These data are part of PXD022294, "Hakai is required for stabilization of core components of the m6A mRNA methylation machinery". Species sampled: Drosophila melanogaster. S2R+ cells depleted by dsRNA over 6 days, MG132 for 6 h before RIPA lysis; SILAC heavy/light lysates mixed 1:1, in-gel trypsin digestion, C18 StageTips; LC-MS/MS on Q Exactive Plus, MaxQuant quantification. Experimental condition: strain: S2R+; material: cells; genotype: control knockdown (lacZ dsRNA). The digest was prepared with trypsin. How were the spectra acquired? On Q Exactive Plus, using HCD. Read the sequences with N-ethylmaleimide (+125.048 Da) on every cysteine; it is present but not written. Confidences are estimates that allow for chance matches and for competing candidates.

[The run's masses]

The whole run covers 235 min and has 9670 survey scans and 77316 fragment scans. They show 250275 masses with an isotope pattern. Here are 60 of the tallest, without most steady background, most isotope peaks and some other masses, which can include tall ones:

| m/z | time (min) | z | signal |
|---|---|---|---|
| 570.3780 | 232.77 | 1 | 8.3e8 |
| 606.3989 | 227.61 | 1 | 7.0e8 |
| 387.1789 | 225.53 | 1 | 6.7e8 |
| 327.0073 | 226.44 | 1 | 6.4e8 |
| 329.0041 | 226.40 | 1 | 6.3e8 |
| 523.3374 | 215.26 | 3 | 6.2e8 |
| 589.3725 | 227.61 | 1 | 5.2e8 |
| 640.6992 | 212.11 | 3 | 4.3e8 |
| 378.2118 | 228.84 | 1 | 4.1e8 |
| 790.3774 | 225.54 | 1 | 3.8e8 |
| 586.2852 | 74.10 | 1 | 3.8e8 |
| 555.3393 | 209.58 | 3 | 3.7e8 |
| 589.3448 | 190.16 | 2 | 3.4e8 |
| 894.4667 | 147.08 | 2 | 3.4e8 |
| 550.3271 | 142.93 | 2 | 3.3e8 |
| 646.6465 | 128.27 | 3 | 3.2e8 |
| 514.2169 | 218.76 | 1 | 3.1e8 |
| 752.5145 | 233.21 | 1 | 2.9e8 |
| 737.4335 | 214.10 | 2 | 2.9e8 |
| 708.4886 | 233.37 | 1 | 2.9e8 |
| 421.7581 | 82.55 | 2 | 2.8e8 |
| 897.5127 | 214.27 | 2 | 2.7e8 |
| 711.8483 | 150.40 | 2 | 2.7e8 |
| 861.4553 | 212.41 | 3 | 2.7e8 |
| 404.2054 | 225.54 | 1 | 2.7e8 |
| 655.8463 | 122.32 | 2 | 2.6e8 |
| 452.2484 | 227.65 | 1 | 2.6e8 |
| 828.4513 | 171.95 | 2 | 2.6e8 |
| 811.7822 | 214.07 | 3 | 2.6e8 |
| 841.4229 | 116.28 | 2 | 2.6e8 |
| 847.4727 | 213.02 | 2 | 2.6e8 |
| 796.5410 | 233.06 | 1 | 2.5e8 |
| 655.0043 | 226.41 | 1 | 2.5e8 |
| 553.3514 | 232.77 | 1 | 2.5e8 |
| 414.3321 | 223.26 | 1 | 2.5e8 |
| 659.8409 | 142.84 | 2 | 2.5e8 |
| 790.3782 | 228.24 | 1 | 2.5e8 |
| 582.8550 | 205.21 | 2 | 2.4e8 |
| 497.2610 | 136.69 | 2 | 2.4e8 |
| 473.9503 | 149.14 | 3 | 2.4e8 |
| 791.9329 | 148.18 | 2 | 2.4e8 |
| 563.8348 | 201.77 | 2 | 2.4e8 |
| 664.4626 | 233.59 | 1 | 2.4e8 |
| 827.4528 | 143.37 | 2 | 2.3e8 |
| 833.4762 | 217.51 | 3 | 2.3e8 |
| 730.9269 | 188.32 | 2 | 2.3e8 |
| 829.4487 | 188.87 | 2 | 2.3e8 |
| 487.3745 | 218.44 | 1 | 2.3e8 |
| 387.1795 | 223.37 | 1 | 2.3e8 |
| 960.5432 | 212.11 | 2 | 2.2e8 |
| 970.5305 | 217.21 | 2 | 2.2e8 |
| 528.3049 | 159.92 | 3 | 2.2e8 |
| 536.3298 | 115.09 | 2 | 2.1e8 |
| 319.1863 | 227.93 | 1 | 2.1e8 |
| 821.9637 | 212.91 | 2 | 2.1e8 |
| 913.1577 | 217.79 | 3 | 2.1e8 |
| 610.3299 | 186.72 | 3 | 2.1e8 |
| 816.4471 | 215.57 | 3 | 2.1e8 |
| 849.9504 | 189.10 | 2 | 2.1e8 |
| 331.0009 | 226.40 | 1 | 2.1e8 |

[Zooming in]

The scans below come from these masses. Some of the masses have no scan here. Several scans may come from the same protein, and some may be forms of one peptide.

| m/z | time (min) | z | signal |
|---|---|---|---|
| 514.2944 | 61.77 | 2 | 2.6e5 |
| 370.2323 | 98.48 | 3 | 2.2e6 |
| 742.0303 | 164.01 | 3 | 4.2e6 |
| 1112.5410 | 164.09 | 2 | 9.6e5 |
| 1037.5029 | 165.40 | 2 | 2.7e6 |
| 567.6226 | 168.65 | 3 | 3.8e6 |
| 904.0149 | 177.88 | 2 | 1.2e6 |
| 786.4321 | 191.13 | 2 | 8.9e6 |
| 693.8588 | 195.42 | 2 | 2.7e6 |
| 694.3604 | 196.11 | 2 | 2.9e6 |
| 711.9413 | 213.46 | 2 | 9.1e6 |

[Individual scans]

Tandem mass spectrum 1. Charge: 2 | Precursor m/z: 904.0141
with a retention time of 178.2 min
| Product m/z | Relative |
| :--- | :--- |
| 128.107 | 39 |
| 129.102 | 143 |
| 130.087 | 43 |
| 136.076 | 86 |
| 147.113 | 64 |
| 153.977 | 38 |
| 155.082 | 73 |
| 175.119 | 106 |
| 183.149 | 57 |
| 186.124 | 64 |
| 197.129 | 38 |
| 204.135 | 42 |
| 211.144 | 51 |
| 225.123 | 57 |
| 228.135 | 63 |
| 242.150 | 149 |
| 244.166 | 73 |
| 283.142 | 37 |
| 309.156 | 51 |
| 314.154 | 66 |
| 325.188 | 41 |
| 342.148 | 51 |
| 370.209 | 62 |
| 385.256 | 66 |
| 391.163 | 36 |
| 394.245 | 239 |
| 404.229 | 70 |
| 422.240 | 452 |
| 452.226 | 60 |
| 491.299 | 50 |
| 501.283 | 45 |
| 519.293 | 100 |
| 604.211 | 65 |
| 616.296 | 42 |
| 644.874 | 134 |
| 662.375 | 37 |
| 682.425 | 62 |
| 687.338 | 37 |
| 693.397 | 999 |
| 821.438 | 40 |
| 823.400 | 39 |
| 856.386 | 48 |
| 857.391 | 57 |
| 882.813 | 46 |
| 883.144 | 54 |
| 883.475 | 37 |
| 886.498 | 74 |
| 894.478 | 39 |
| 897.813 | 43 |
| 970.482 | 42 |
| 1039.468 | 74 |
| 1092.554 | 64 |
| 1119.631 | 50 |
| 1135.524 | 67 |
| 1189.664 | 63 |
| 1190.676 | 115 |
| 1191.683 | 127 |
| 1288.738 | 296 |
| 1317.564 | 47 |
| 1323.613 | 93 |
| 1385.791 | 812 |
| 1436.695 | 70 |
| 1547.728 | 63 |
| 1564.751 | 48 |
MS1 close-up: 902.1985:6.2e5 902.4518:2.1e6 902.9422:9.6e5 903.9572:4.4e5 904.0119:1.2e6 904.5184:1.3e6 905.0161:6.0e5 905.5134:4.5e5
Marked peaks: y1 +R = 175.119, y3 +PL = 385.256, y6 +PSL = 682.425, y11 = 1191.683, y12 +P = 1288.738, y12(2+) = 644.874, y13 +P = 1385.791, y13(2+) = 693.397, b2 +GP = 155.082, b4 +GP = 309.156, b5 +L = 422.240, b6 +P = 519.293, b5-18 = 404.229, b6-18 = 501.283, a5 = 394.245, a6 = 491.299, internal PL-28 = 183.149, internal PL = 211.144, internal LN = 228.135, internal ANP = 283.142, internal PLN = 325.188
Interpretation: GPGPLPPPLNANPSLPLR, 0.90
Protein: Helicase with zinc finger, isoform B (Helz, Q9VUH9)

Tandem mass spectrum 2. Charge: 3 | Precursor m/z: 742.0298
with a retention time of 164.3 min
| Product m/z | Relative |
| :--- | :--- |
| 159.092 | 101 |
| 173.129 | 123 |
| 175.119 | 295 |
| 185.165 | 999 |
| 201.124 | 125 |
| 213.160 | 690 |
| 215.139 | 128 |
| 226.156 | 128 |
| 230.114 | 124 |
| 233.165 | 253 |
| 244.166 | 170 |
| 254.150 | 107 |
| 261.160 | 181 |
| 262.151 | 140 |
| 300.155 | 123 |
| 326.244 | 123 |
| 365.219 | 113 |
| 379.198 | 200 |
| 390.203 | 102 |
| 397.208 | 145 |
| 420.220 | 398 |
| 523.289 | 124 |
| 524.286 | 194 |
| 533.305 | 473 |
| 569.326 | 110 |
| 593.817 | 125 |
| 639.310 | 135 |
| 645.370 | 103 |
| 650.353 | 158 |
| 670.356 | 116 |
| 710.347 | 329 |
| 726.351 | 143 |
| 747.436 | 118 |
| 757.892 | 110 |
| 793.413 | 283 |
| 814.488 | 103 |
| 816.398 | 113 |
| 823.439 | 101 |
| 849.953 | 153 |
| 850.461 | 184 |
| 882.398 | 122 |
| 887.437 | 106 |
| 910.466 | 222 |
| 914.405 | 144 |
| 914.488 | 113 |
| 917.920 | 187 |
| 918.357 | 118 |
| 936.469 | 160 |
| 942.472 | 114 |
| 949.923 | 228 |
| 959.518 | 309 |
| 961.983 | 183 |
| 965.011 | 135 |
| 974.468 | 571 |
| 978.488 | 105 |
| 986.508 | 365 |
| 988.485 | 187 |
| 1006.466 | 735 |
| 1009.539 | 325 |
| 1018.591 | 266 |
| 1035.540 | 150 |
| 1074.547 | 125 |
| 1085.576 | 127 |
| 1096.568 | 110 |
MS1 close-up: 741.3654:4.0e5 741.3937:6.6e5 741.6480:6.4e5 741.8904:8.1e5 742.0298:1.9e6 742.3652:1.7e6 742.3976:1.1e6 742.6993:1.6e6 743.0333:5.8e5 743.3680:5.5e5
Marked peaks: y3 +FAK = 365.219, y5 +SA = 523.289, y5(2+) = 262.151, y6 +F = 670.356, y9 +PEL = 1009.539, y10 +S = 1096.568, y16(2+) = 914.405, y17(2+) +A = 949.923, y18(2+) +L = 1006.466, b2 +IV = 213.160, b3 +L = 326.244, b6 +AGD = 569.326, y2-17 = 201.124, y17-64(2+) = 917.920, y18-64(2+) = 974.468, a2 = 185.165, internal ELF = 390.203
Interpretation: IVLAGDHM[Oxidation]QM[Oxidation]SPELFSAFAK, 0.90
Protein: Helicase with zinc finger, isoform B (Helz, Q9VUH9)
Likely interfering peptide: GTLIGHNGWVTQIATNPKDPDTIISASR [z=4] - y1 = 175.119, y4 = 420.220, y5 = 533.305, y7 = 747.436, b9 = 936.469, y9 = 959.518, b10 = 1035.540, y10 = 1074.547

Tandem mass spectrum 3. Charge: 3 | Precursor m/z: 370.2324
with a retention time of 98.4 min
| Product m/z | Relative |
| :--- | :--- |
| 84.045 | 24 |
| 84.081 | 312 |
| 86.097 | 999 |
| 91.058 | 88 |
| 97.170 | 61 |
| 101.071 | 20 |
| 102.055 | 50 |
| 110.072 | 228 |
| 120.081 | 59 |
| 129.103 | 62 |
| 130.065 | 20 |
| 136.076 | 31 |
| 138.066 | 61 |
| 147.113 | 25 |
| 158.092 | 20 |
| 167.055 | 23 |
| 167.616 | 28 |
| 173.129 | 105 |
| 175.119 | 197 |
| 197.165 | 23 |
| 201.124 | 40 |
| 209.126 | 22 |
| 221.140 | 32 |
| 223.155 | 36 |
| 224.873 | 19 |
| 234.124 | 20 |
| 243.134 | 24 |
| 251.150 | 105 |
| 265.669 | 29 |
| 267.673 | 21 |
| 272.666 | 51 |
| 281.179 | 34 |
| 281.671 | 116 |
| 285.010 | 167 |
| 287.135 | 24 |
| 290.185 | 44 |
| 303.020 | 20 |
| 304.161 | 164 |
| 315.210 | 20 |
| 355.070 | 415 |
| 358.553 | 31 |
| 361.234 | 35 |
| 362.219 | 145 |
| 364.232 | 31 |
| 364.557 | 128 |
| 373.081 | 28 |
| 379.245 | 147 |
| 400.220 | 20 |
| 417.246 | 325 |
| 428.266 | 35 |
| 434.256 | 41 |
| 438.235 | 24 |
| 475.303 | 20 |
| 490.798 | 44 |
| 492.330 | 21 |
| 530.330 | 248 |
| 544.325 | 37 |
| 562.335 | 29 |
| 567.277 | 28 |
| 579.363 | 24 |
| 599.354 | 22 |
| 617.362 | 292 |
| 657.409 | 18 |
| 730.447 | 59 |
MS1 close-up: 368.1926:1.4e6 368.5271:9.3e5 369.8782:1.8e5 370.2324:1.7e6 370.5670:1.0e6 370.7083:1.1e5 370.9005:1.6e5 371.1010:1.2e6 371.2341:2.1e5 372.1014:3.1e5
Marked peaks: y1 +R = 175.119, y2 +E = 304.161, y3 +L = 417.246, y3(2+) = 209.126, y4 +L = 530.330, y4(2+) = 265.669, y5 +S = 617.362, y6 +I = 730.447, y7(2+) +H = 434.256, y8(2+) +L = 490.798, b3 +KLH = 379.245, b4 +I = 492.330, b5 +S = 579.363, b5(2+) = 290.185, y1-17 = 158.092, y2-17 = 287.135, y3-17 = 400.220, y5-18 = 599.354, b3-18 = 361.234, b3-17 = 362.219, b4-17 = 475.303, b5-17 = 562.335, b5-18(2+) = 281.179, b5-17(2+) = 281.671, precursor-18(3+) = 364.232, precursor-17(3+) = 364.557, internal IS-28 = 173.129, internal IS = 201.124, internal LH-28 = 223.155, internal LE = 243.134, internal LH = 251.150, immonium E-18 = 84.045, immonium K-17 = 84.081, immonium L/I = 86.097, immonium E = 102.055, immonium H = 110.072
Interpretation: KLHISLLER, 0.99
Protein: Helicase with zinc finger, isoform B (Helz, Q9VUH9)

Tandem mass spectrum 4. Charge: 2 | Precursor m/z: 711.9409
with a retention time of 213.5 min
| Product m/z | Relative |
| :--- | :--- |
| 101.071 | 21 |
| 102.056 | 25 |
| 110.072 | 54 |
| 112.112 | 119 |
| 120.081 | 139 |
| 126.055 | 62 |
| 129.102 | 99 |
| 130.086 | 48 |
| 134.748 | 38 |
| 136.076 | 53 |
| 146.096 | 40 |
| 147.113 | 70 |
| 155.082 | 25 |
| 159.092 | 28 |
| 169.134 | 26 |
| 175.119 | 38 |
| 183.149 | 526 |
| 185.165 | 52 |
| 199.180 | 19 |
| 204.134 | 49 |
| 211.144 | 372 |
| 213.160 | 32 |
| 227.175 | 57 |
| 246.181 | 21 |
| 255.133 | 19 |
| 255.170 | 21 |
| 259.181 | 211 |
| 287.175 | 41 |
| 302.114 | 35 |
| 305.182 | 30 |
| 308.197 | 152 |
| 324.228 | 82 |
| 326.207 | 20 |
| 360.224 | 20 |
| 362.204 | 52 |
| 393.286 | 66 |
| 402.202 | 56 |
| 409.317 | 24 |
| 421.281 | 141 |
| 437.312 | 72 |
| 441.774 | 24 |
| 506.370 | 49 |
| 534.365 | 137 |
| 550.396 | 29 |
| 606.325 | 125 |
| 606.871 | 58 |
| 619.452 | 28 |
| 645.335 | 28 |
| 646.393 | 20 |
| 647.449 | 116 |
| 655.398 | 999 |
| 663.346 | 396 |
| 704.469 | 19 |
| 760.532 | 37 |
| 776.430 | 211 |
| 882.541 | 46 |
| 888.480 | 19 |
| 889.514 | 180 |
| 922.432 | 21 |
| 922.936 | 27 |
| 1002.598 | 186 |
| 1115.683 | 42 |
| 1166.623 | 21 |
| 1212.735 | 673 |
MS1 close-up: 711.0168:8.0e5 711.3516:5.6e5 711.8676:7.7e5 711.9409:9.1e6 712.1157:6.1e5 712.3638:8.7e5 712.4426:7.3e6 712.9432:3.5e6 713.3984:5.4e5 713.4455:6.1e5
Marked peaks: y1 +K = 147.113, y2 +G = 204.134, y3 +T = 305.182, y4 +G = 362.204, y6 +PF = 606.325, y7 +G = 663.346, y8 +I = 776.430, y9 +L = 889.514, y10 +L = 1002.598, y11 +I = 1115.683, y12 +P = 1212.735, y12(2+) = 606.871, y13(2+) +P = 655.398, b2 +LP = 211.144, b3 +P = 308.197, b4 +I = 421.281, b5 +L = 534.365, b6 +L = 647.449, b7 +I = 760.532, y1-18 = 129.102, y1-17 = 130.086, y7-18 = 645.335, y13-18(2+) = 646.393, a2 = 183.149, a4 = 393.286, a5 = 506.370, a6 = 619.452, internal GP = 155.082, internal IL-28 = 199.180, internal IL = 227.175, internal PIL = 324.228, internal PILL = 437.312, internal PILLI = 550.396, immonium F = 120.081
Interpretation: LPPILLIGPFGTGK, 0.99
Protein: Helicase with zinc finger, isoform B (Helz, Q9VUH9)

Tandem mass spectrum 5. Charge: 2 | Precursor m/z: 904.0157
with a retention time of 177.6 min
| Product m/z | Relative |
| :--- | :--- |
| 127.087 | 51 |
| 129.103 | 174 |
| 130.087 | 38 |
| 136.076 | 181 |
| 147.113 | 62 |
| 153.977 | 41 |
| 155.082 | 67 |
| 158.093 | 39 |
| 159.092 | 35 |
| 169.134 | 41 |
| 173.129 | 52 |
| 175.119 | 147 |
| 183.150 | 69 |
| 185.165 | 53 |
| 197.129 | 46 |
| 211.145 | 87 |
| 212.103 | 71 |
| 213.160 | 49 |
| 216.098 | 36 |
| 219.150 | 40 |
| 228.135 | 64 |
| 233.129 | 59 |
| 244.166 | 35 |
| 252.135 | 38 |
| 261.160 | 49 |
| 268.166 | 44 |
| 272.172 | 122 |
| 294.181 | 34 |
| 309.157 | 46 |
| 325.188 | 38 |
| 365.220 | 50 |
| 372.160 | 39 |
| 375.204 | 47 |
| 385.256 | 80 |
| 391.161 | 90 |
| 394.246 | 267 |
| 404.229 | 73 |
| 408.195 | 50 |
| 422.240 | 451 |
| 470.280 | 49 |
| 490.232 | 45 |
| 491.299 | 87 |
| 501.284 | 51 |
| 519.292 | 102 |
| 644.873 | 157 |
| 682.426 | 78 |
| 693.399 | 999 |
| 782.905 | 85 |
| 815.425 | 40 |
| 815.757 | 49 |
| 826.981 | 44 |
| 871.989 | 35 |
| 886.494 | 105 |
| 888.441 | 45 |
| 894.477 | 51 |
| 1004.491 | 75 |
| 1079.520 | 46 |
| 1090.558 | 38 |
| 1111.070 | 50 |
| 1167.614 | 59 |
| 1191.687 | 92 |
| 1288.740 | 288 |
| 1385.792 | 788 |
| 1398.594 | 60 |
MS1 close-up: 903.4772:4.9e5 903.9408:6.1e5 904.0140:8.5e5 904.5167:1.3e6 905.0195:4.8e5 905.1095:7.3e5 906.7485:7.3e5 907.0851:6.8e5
The same precursor as scan 1. Recurring here: scan 1's y1, y3, y6, y11, y12, y12(2+), y13 and y13(2+).
Marked peaks: y1 +R = 175.119, y3 +PL = 385.256, y6 +PSL = 682.426, y11 = 1191.687, y12 +P = 1288.740, y12(2+) = 644.873, y13 +P = 1385.792, y13(2+) = 693.399, y16(2+) +GPL = 826.981, b2 +GP = 155.082, b3 +G = 212.103, b4 +P = 309.157, b5 +L = 422.240, b6 +P = 519.292, y1-17 = 158.093, b5-18 = 404.229, b6-18 = 501.284, a2 = 127.087, a5 = 394.246, a6 = 491.299, internal PL-28 = 183.150, internal PL = 211.145, internal LN = 228.135, internal PGP = 252.135, internal GPL = 268.166, internal PLN = 325.188, internal PGPL = 365.220
Interpretation: GPGPLPPPLNANPSLPLR, 0.98
Protein: Helicase with zinc finger, isoform B (Helz, Q9VUH9)

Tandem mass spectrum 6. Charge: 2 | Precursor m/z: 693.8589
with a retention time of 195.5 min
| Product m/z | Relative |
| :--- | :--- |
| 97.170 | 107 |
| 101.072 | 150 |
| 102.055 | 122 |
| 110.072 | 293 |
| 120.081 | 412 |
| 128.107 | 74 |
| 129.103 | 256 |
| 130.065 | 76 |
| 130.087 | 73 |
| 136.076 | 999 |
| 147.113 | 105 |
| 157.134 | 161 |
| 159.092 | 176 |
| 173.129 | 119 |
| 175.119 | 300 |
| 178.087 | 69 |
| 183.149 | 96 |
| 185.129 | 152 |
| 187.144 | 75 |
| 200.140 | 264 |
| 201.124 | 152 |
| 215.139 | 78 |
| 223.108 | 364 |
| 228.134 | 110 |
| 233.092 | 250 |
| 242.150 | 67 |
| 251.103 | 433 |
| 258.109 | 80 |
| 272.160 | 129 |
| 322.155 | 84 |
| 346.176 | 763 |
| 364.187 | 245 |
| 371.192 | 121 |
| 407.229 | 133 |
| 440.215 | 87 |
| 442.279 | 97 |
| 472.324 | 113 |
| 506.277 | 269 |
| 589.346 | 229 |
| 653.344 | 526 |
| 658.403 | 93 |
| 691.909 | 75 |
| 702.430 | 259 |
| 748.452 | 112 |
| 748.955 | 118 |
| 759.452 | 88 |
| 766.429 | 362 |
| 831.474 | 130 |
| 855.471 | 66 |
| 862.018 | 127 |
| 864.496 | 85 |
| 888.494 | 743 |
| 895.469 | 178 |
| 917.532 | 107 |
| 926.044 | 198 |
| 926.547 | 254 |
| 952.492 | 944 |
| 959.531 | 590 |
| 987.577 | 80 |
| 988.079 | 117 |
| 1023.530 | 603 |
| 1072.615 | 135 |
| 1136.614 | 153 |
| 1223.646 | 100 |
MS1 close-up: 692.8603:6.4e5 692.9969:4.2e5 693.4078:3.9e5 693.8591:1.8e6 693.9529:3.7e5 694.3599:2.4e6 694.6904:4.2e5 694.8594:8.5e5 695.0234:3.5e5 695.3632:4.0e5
Marked peaks: y1 +R = 175.119, y2 +M[Oxidation] = 322.155, y4 +AL = 506.277, y5 +F = 653.344, y6 +L = 766.429, y7 +E = 895.469, y9 +AG = 1023.530, y10 +L = 1136.614, y11 +S = 1223.646, b2 +YS = 251.103, b3 +L = 364.187, y4-64 = 442.279, y5-64 = 589.346, y6-64 = 702.430, y7-64 = 831.474, y8-64 = 888.494, y9-64 = 959.531, y10-64 = 1072.615, b2-18 = 233.092, b3-18 = 346.176, a2 = 223.108, internal LA-28 = 157.134, internal SL-28 = 173.129, internal LA = 185.129, internal SL = 201.124, internal LAG = 242.150, internal AGE = 258.109, internal SLA = 272.160, internal LAGE = 371.192, immonium E = 102.055, immonium F = 120.081, immonium Y = 136.076
Interpretation: YSLAGELFALM[Oxidation]R, 0.99
Protein: Helicase with zinc finger, isoform B (Helz, Q9VUH9)

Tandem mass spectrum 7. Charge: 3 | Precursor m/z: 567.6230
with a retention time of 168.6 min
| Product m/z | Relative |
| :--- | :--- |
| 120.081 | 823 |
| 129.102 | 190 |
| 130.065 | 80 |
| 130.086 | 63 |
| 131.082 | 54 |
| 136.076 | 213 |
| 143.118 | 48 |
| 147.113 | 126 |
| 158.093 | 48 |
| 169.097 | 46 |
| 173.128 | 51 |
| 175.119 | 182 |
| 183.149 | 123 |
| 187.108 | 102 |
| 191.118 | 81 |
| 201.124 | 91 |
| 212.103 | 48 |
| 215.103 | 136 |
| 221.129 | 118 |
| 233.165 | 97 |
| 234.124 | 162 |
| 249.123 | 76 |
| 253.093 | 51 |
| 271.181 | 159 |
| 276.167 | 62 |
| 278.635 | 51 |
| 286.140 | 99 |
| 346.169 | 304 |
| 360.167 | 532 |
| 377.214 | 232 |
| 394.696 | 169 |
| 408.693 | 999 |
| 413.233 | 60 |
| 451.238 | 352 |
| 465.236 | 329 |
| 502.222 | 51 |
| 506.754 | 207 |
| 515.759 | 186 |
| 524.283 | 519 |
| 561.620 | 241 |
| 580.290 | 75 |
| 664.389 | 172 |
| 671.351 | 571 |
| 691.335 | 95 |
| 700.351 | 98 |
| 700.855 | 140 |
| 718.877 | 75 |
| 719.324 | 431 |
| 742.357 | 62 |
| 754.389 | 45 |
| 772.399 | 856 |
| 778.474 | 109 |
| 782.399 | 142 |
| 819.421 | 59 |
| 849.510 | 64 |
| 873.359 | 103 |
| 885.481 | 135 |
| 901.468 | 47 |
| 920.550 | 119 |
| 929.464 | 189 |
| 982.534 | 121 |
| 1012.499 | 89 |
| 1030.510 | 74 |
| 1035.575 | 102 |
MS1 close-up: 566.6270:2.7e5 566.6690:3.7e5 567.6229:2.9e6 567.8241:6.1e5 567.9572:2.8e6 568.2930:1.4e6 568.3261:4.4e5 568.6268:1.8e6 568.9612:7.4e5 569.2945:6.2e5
Marked peaks: y1 +R = 175.119, y2 +T = 276.167, y3 +T = 377.214, y4 +F = 524.283, y5 +F = 671.351, y6 +T = 772.399, y7 +L = 885.481, y8 +P = 982.534, y12(2+) = 782.399, b2 +HD = 253.093, b4(2+) +RF = 278.635, b5 +Y = 719.324, b5(2+) = 360.167, b6(2+) +P = 408.693, b7 +L = 929.464, b7(2+) = 465.236, b8 +T = 1030.510, b8(2+) = 515.759, y1-17 = 158.093, y6-18 = 754.389, b8-18 = 1012.499, b8-18(2+) = 506.754, b9-18(2+) = 580.290, a5 = 691.335, a7 = 901.468, precursor-18(3+) = 561.620, internal TF-28 = 221.129, internal TF = 249.123, immonium F = 120.081, immonium Y = 136.076
Interpretation: HDRFYPLTFFTTR, 0.99
Protein: Helicase with zinc finger, isoform B (Helz, Q9VUH9)

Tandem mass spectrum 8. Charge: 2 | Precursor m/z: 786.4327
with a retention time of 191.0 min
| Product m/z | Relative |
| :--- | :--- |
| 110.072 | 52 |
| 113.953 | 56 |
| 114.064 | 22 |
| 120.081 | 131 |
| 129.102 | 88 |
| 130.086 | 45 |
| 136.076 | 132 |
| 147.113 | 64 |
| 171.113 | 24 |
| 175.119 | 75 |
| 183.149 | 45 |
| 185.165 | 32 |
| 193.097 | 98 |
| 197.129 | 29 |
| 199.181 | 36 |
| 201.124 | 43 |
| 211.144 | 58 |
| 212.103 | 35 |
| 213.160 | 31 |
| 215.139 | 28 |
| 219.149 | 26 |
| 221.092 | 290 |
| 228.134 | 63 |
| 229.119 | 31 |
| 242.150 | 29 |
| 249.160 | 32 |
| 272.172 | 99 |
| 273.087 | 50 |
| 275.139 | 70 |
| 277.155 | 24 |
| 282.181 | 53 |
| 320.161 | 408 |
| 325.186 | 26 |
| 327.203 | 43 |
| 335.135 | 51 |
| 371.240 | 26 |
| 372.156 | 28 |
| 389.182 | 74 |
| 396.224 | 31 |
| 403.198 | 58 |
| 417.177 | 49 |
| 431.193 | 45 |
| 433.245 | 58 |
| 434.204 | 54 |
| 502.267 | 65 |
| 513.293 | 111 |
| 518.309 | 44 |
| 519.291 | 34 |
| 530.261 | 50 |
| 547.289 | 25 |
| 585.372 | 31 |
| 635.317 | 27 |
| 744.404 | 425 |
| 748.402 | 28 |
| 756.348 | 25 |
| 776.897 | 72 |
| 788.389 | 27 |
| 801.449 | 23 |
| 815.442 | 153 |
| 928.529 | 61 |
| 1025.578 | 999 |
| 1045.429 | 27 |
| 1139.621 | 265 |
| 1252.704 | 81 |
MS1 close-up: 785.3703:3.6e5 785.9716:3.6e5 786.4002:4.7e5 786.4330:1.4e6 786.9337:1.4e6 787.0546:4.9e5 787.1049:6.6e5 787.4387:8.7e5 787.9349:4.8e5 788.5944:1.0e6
Marked peaks: y1 +R = 175.119, y2 +P = 272.172, y3 +V = 371.240, y4 +F = 518.309, y6 +PE = 744.404, y7 +A = 815.442, y8 +L = 928.529, y9 +P = 1025.578, y9(2+) = 513.293, y10 +N = 1139.621, y11 +L = 1252.704, b2 +GY = 221.092, b3 +V = 320.161, b4 +L = 433.245, b5 +N = 547.289, b5-17 = 530.261, a2 = 193.097, a5 = 519.291, internal PL-28 = 183.149, internal VL-28 = 185.165, internal VP = 197.129, internal PL = 211.144, internal NP = 212.103, internal VL = 213.160, internal LN = 228.134, internal PLA = 282.181, internal LNP = 325.186, internal VLN = 327.203, internal NPLA = 396.224, immonium F = 120.081, immonium Y = 136.076
Interpretation: GYVLNPLAPEFVPR, 0.99
Protein: Helicase with zinc finger, isoform B (Helz, Q9VUH9)

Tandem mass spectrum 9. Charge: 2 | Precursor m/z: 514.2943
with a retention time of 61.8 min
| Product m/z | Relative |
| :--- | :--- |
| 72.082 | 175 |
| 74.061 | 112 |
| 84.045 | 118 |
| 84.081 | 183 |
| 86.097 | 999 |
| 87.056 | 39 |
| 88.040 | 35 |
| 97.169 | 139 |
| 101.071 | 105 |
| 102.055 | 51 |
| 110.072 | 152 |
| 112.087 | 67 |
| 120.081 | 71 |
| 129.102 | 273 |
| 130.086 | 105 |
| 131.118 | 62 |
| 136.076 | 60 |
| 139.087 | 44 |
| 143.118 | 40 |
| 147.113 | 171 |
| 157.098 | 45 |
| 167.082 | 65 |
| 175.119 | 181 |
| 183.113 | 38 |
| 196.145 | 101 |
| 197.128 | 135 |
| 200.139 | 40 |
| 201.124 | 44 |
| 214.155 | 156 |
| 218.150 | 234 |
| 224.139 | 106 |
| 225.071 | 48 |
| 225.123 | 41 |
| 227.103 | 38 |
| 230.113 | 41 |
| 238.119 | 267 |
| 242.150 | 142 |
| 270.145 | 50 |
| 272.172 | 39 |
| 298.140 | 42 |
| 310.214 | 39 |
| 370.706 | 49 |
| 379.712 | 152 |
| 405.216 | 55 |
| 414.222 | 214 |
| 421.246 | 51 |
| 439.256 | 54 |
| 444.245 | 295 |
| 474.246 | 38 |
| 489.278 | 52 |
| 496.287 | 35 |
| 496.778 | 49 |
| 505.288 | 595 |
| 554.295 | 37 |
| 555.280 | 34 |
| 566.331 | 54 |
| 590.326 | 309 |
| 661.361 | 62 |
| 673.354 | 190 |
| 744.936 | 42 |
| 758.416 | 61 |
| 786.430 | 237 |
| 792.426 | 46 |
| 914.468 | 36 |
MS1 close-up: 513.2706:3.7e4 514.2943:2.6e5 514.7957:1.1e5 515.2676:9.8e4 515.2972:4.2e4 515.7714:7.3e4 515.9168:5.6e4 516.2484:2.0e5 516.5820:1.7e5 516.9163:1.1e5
Marked peaks: y1 +K = 147.113, y2 +A = 218.150, y4 +PE = 444.245, y6 +TQ = 673.354, y7 +L = 786.430, b2 +QL = 242.150, y1-18 = 129.102, y1-17 = 130.086, y2-18 = 200.139, y2-17 = 201.124, y5-18 = 554.295, y5-17 = 555.280, b2-18 = 224.139, b2-17 = 225.123, b4-17 = 439.256, b5-18 = 566.331, b7-18 = 792.426, a1 = 101.071, a2 = 214.155, precursor-18(2+) = 505.288, internal PE = 227.103, internal TQ = 230.113, internal PEA = 298.140, immonium T = 74.061, immonium E-18 = 84.045, immonium K-17 = 84.081, immonium L/I = 86.097, immonium E = 102.055
Interpretation: QLLTQPEAK, 0.90
Protein: Helicase with zinc finger, isoform B (Helz, Q9VUH9)

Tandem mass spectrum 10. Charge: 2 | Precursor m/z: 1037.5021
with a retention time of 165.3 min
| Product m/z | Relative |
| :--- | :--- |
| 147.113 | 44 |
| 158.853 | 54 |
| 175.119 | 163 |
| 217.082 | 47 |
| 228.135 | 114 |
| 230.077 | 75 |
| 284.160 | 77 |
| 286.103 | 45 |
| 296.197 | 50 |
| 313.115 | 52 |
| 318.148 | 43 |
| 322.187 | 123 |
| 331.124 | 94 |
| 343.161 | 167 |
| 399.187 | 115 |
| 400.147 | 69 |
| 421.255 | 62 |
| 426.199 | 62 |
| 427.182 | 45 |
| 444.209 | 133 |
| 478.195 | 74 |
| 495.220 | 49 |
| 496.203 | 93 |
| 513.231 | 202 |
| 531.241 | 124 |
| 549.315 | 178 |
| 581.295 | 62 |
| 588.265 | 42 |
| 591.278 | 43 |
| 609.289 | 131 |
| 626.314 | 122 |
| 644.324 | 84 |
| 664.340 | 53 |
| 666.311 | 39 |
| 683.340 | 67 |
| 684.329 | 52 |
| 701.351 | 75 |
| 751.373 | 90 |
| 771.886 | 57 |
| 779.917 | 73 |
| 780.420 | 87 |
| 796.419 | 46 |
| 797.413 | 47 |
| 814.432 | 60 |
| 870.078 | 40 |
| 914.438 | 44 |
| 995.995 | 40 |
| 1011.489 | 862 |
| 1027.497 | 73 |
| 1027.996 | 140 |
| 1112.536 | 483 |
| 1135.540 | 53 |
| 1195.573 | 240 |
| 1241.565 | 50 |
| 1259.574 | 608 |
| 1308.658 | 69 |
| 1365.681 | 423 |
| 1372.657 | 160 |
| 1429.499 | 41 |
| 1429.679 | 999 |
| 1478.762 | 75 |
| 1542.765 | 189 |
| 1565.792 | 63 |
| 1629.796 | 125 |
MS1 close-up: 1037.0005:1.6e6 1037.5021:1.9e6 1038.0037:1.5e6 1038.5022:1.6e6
Marked peaks: y1 +R = 175.119, y2 +F = 322.187, y3 +V = 421.255, y4 +Q = 549.315, y5 +D = 664.340, y6 +S = 751.373, y7 +Y = 914.438, y8 +P = 1011.489, y9 +T = 1112.536, y10 +M[Oxidation] = 1259.574, y11 +I = 1372.657, y12 +G = 1429.679, y13 +I = 1542.765, y13(2+) = 771.886, y14 +S = 1629.796, b2 +LN = 228.135, b3 +D = 343.161, b4 +T = 444.209, b5 +S = 531.241, b6 +I = 644.324, b7 +G = 701.351, b8 +I = 814.432, y10-64 = 1195.573, y10-18 = 1241.565, y11-64 = 1308.658, y12-64 = 1365.681, y13-64 = 1478.762, y14-64 = 1565.792, b4-18 = 426.199, b4-17 = 427.182, b5-18 = 513.231, b6-18 = 626.314, b7-18 = 683.340, b8-18 = 796.419, precursor-18(2+) = 1027.996, internal DT = 217.082, internal ND = 230.077, internal NDT-18 = 313.115, internal GIM[Oxidation] = 318.148, internal NDT = 331.124
Interpretation: LNDTSIGIM[Oxidation]TPYSDQVFR selected as M+1, 0.99
Protein: Helicase with zinc finger, isoform B (Helz, Q9VUH9)

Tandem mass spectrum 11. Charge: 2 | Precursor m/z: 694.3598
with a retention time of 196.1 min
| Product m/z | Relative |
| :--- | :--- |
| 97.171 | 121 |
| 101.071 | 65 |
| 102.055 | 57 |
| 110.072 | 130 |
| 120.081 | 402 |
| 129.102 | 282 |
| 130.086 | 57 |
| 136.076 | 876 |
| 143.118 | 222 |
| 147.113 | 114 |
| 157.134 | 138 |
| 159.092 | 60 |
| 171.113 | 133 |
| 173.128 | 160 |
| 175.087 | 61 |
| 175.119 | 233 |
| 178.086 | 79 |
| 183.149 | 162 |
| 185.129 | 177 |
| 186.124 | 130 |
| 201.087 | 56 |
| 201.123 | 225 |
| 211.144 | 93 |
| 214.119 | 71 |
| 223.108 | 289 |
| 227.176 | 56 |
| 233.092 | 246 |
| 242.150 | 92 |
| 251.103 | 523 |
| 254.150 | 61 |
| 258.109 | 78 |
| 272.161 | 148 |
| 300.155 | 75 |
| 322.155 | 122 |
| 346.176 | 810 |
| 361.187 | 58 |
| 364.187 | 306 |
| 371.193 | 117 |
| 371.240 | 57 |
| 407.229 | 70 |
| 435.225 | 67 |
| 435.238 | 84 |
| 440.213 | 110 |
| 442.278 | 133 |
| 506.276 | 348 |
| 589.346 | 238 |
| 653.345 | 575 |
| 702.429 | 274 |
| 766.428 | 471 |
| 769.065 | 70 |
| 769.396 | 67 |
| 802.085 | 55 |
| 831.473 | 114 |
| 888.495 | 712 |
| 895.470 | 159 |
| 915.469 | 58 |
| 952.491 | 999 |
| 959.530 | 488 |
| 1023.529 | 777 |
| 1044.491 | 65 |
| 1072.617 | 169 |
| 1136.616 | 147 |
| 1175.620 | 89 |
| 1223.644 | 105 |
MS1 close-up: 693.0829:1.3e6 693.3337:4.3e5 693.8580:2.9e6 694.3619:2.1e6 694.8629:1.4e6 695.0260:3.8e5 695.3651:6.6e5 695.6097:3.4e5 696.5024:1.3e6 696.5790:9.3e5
Marked peaks: y1 +R = 175.119, y2 +M[Oxidation] = 322.155, y3 +L = 435.238, y4 +A = 506.276, y5 +F = 653.345, y6 +L = 766.428, y7 +E = 895.470, y9 +AG = 1023.529, y10 +L = 1136.616, y11 +S = 1223.644, b2 +YS = 251.103, b3 +L = 364.187, b4 +A = 435.225, y3-64 = 371.240, y4-64 = 442.278, y5-64 = 589.346, y6-64 = 702.429, y7-64 = 831.473, y8-64 = 888.495, y9-64 = 959.530, y10-64 = 1072.617, b2-18 = 233.092, b3-18 = 346.176, a2 = 223.108, a4 = 407.229, internal LA-28 = 157.134, internal SL-28 = 173.128, internal LA = 185.129, internal SL = 201.123, internal LAG = 242.150, internal SLA-18 = 254.150, internal AGE = 258.109, internal SLA = 272.161, internal GEL = 300.155, internal LAGE = 371.193, immonium E = 102.055, immonium F = 120.081, immonium Y = 136.076
Interpretation: YSLAGELFALM[Oxidation]R selected as M+1, 0.99
Protein: Helicase with zinc finger, isoform B (Helz, Q9VUH9)

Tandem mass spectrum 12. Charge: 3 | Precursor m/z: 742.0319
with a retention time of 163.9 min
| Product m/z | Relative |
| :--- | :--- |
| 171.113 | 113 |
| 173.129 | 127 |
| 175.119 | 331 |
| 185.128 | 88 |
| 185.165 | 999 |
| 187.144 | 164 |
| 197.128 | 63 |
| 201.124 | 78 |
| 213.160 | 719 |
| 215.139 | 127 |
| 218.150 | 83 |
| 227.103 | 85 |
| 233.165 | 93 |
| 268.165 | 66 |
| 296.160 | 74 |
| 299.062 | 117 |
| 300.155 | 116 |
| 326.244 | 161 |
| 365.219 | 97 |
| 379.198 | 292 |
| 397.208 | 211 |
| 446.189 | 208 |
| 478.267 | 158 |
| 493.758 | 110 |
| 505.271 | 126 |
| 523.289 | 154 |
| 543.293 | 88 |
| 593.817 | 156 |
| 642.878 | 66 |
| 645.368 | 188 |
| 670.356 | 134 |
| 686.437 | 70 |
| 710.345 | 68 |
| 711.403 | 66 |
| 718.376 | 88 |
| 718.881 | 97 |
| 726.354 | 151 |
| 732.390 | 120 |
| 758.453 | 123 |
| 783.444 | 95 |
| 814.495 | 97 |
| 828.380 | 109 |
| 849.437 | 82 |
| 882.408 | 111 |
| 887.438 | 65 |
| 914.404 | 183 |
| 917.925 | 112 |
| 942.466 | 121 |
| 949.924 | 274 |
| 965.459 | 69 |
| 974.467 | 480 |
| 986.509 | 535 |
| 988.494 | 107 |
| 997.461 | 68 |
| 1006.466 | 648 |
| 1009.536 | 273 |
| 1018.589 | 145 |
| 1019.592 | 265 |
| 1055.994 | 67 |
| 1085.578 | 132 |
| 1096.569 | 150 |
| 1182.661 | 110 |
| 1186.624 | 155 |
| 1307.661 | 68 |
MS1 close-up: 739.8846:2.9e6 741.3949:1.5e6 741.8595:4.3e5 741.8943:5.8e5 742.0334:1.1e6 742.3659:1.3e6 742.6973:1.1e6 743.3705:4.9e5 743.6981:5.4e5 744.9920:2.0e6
The same precursor as scan 2 and at about the same time. Shared peaks include that scan's y3, y5, y6, y9, y10, y16(2+), y17(2+) and y18(2+).
Marked peaks: y2 +AK = 218.150, y3 +F = 365.219, y5 +SA = 523.289, y6 +F = 670.356, y7 +L = 783.444, y9 +PE = 1009.536, y9(2+) = 505.271, y10 +S = 1096.569, y14(2+) = 828.380, y16(2+) +GD = 914.404, y17(2+) +A = 949.924, y18(2+) +L = 1006.466, y19(2+) +V = 1055.994, b2 +IV = 213.160, b3 +L = 326.244, y2-17 = 201.124, y12-64 = 1307.661, y16-64(2+) = 882.408, y17-64(2+) = 917.925, y18-64(2+) = 974.467, y18-18(2+) = 997.461, a2 = 185.165, internal LA = 185.128, internal PE = 227.103
Interpretation: IVLAGDHM[Oxidation]QM[Oxidation]SPELFSAFAK, 0.99
Protein: Helicase with zinc finger, isoform B (Helz, Q9VUH9)

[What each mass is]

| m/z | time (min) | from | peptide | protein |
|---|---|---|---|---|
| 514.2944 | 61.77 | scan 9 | QLLTQPEAK | Helz |
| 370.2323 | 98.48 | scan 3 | KLHISLLER | Helz |
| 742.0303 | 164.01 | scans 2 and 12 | IVLAGDHM[Oxidation]QM[Oxidation]SPELFSAFAK | Helz |
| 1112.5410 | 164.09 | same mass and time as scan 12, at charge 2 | IVLAGDHM[Oxidation]QM[Oxidation]SPELFSAFAK | Helz |
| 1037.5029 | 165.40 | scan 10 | LNDTSIGIM[Oxidation]TPYSDQVFR selected as M+1 | Helz |
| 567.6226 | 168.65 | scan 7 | HDRFYPLTFFTTR | Helz |
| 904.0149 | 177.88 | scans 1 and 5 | GPGPLPPPLNANPSLPLR | Helz |
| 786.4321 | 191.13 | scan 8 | GYVLNPLAPEFVPR | Helz |
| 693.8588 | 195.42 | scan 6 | YSLAGELFALM[Oxidation]R | Helz |
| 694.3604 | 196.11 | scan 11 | YSLAGELFALM[Oxidation]R selected as M+1 | Helz |
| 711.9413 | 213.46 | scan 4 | LPPILLIGPFGTGK | Helz |

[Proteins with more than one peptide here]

- Scans 1, 2, 3, 4, 5, 6, 7, 8, 9, 10, 11 and 12: 9 peptides of Helicase with zinc finger, isoform B (Helz, Q9VUH9). These scans cover residues 666-677, 825-838, 848-856, 980-999, 1002-1010, 1057-1069, 1108-1125, 1259-1272 and 1495-1512 of its 2103 residues.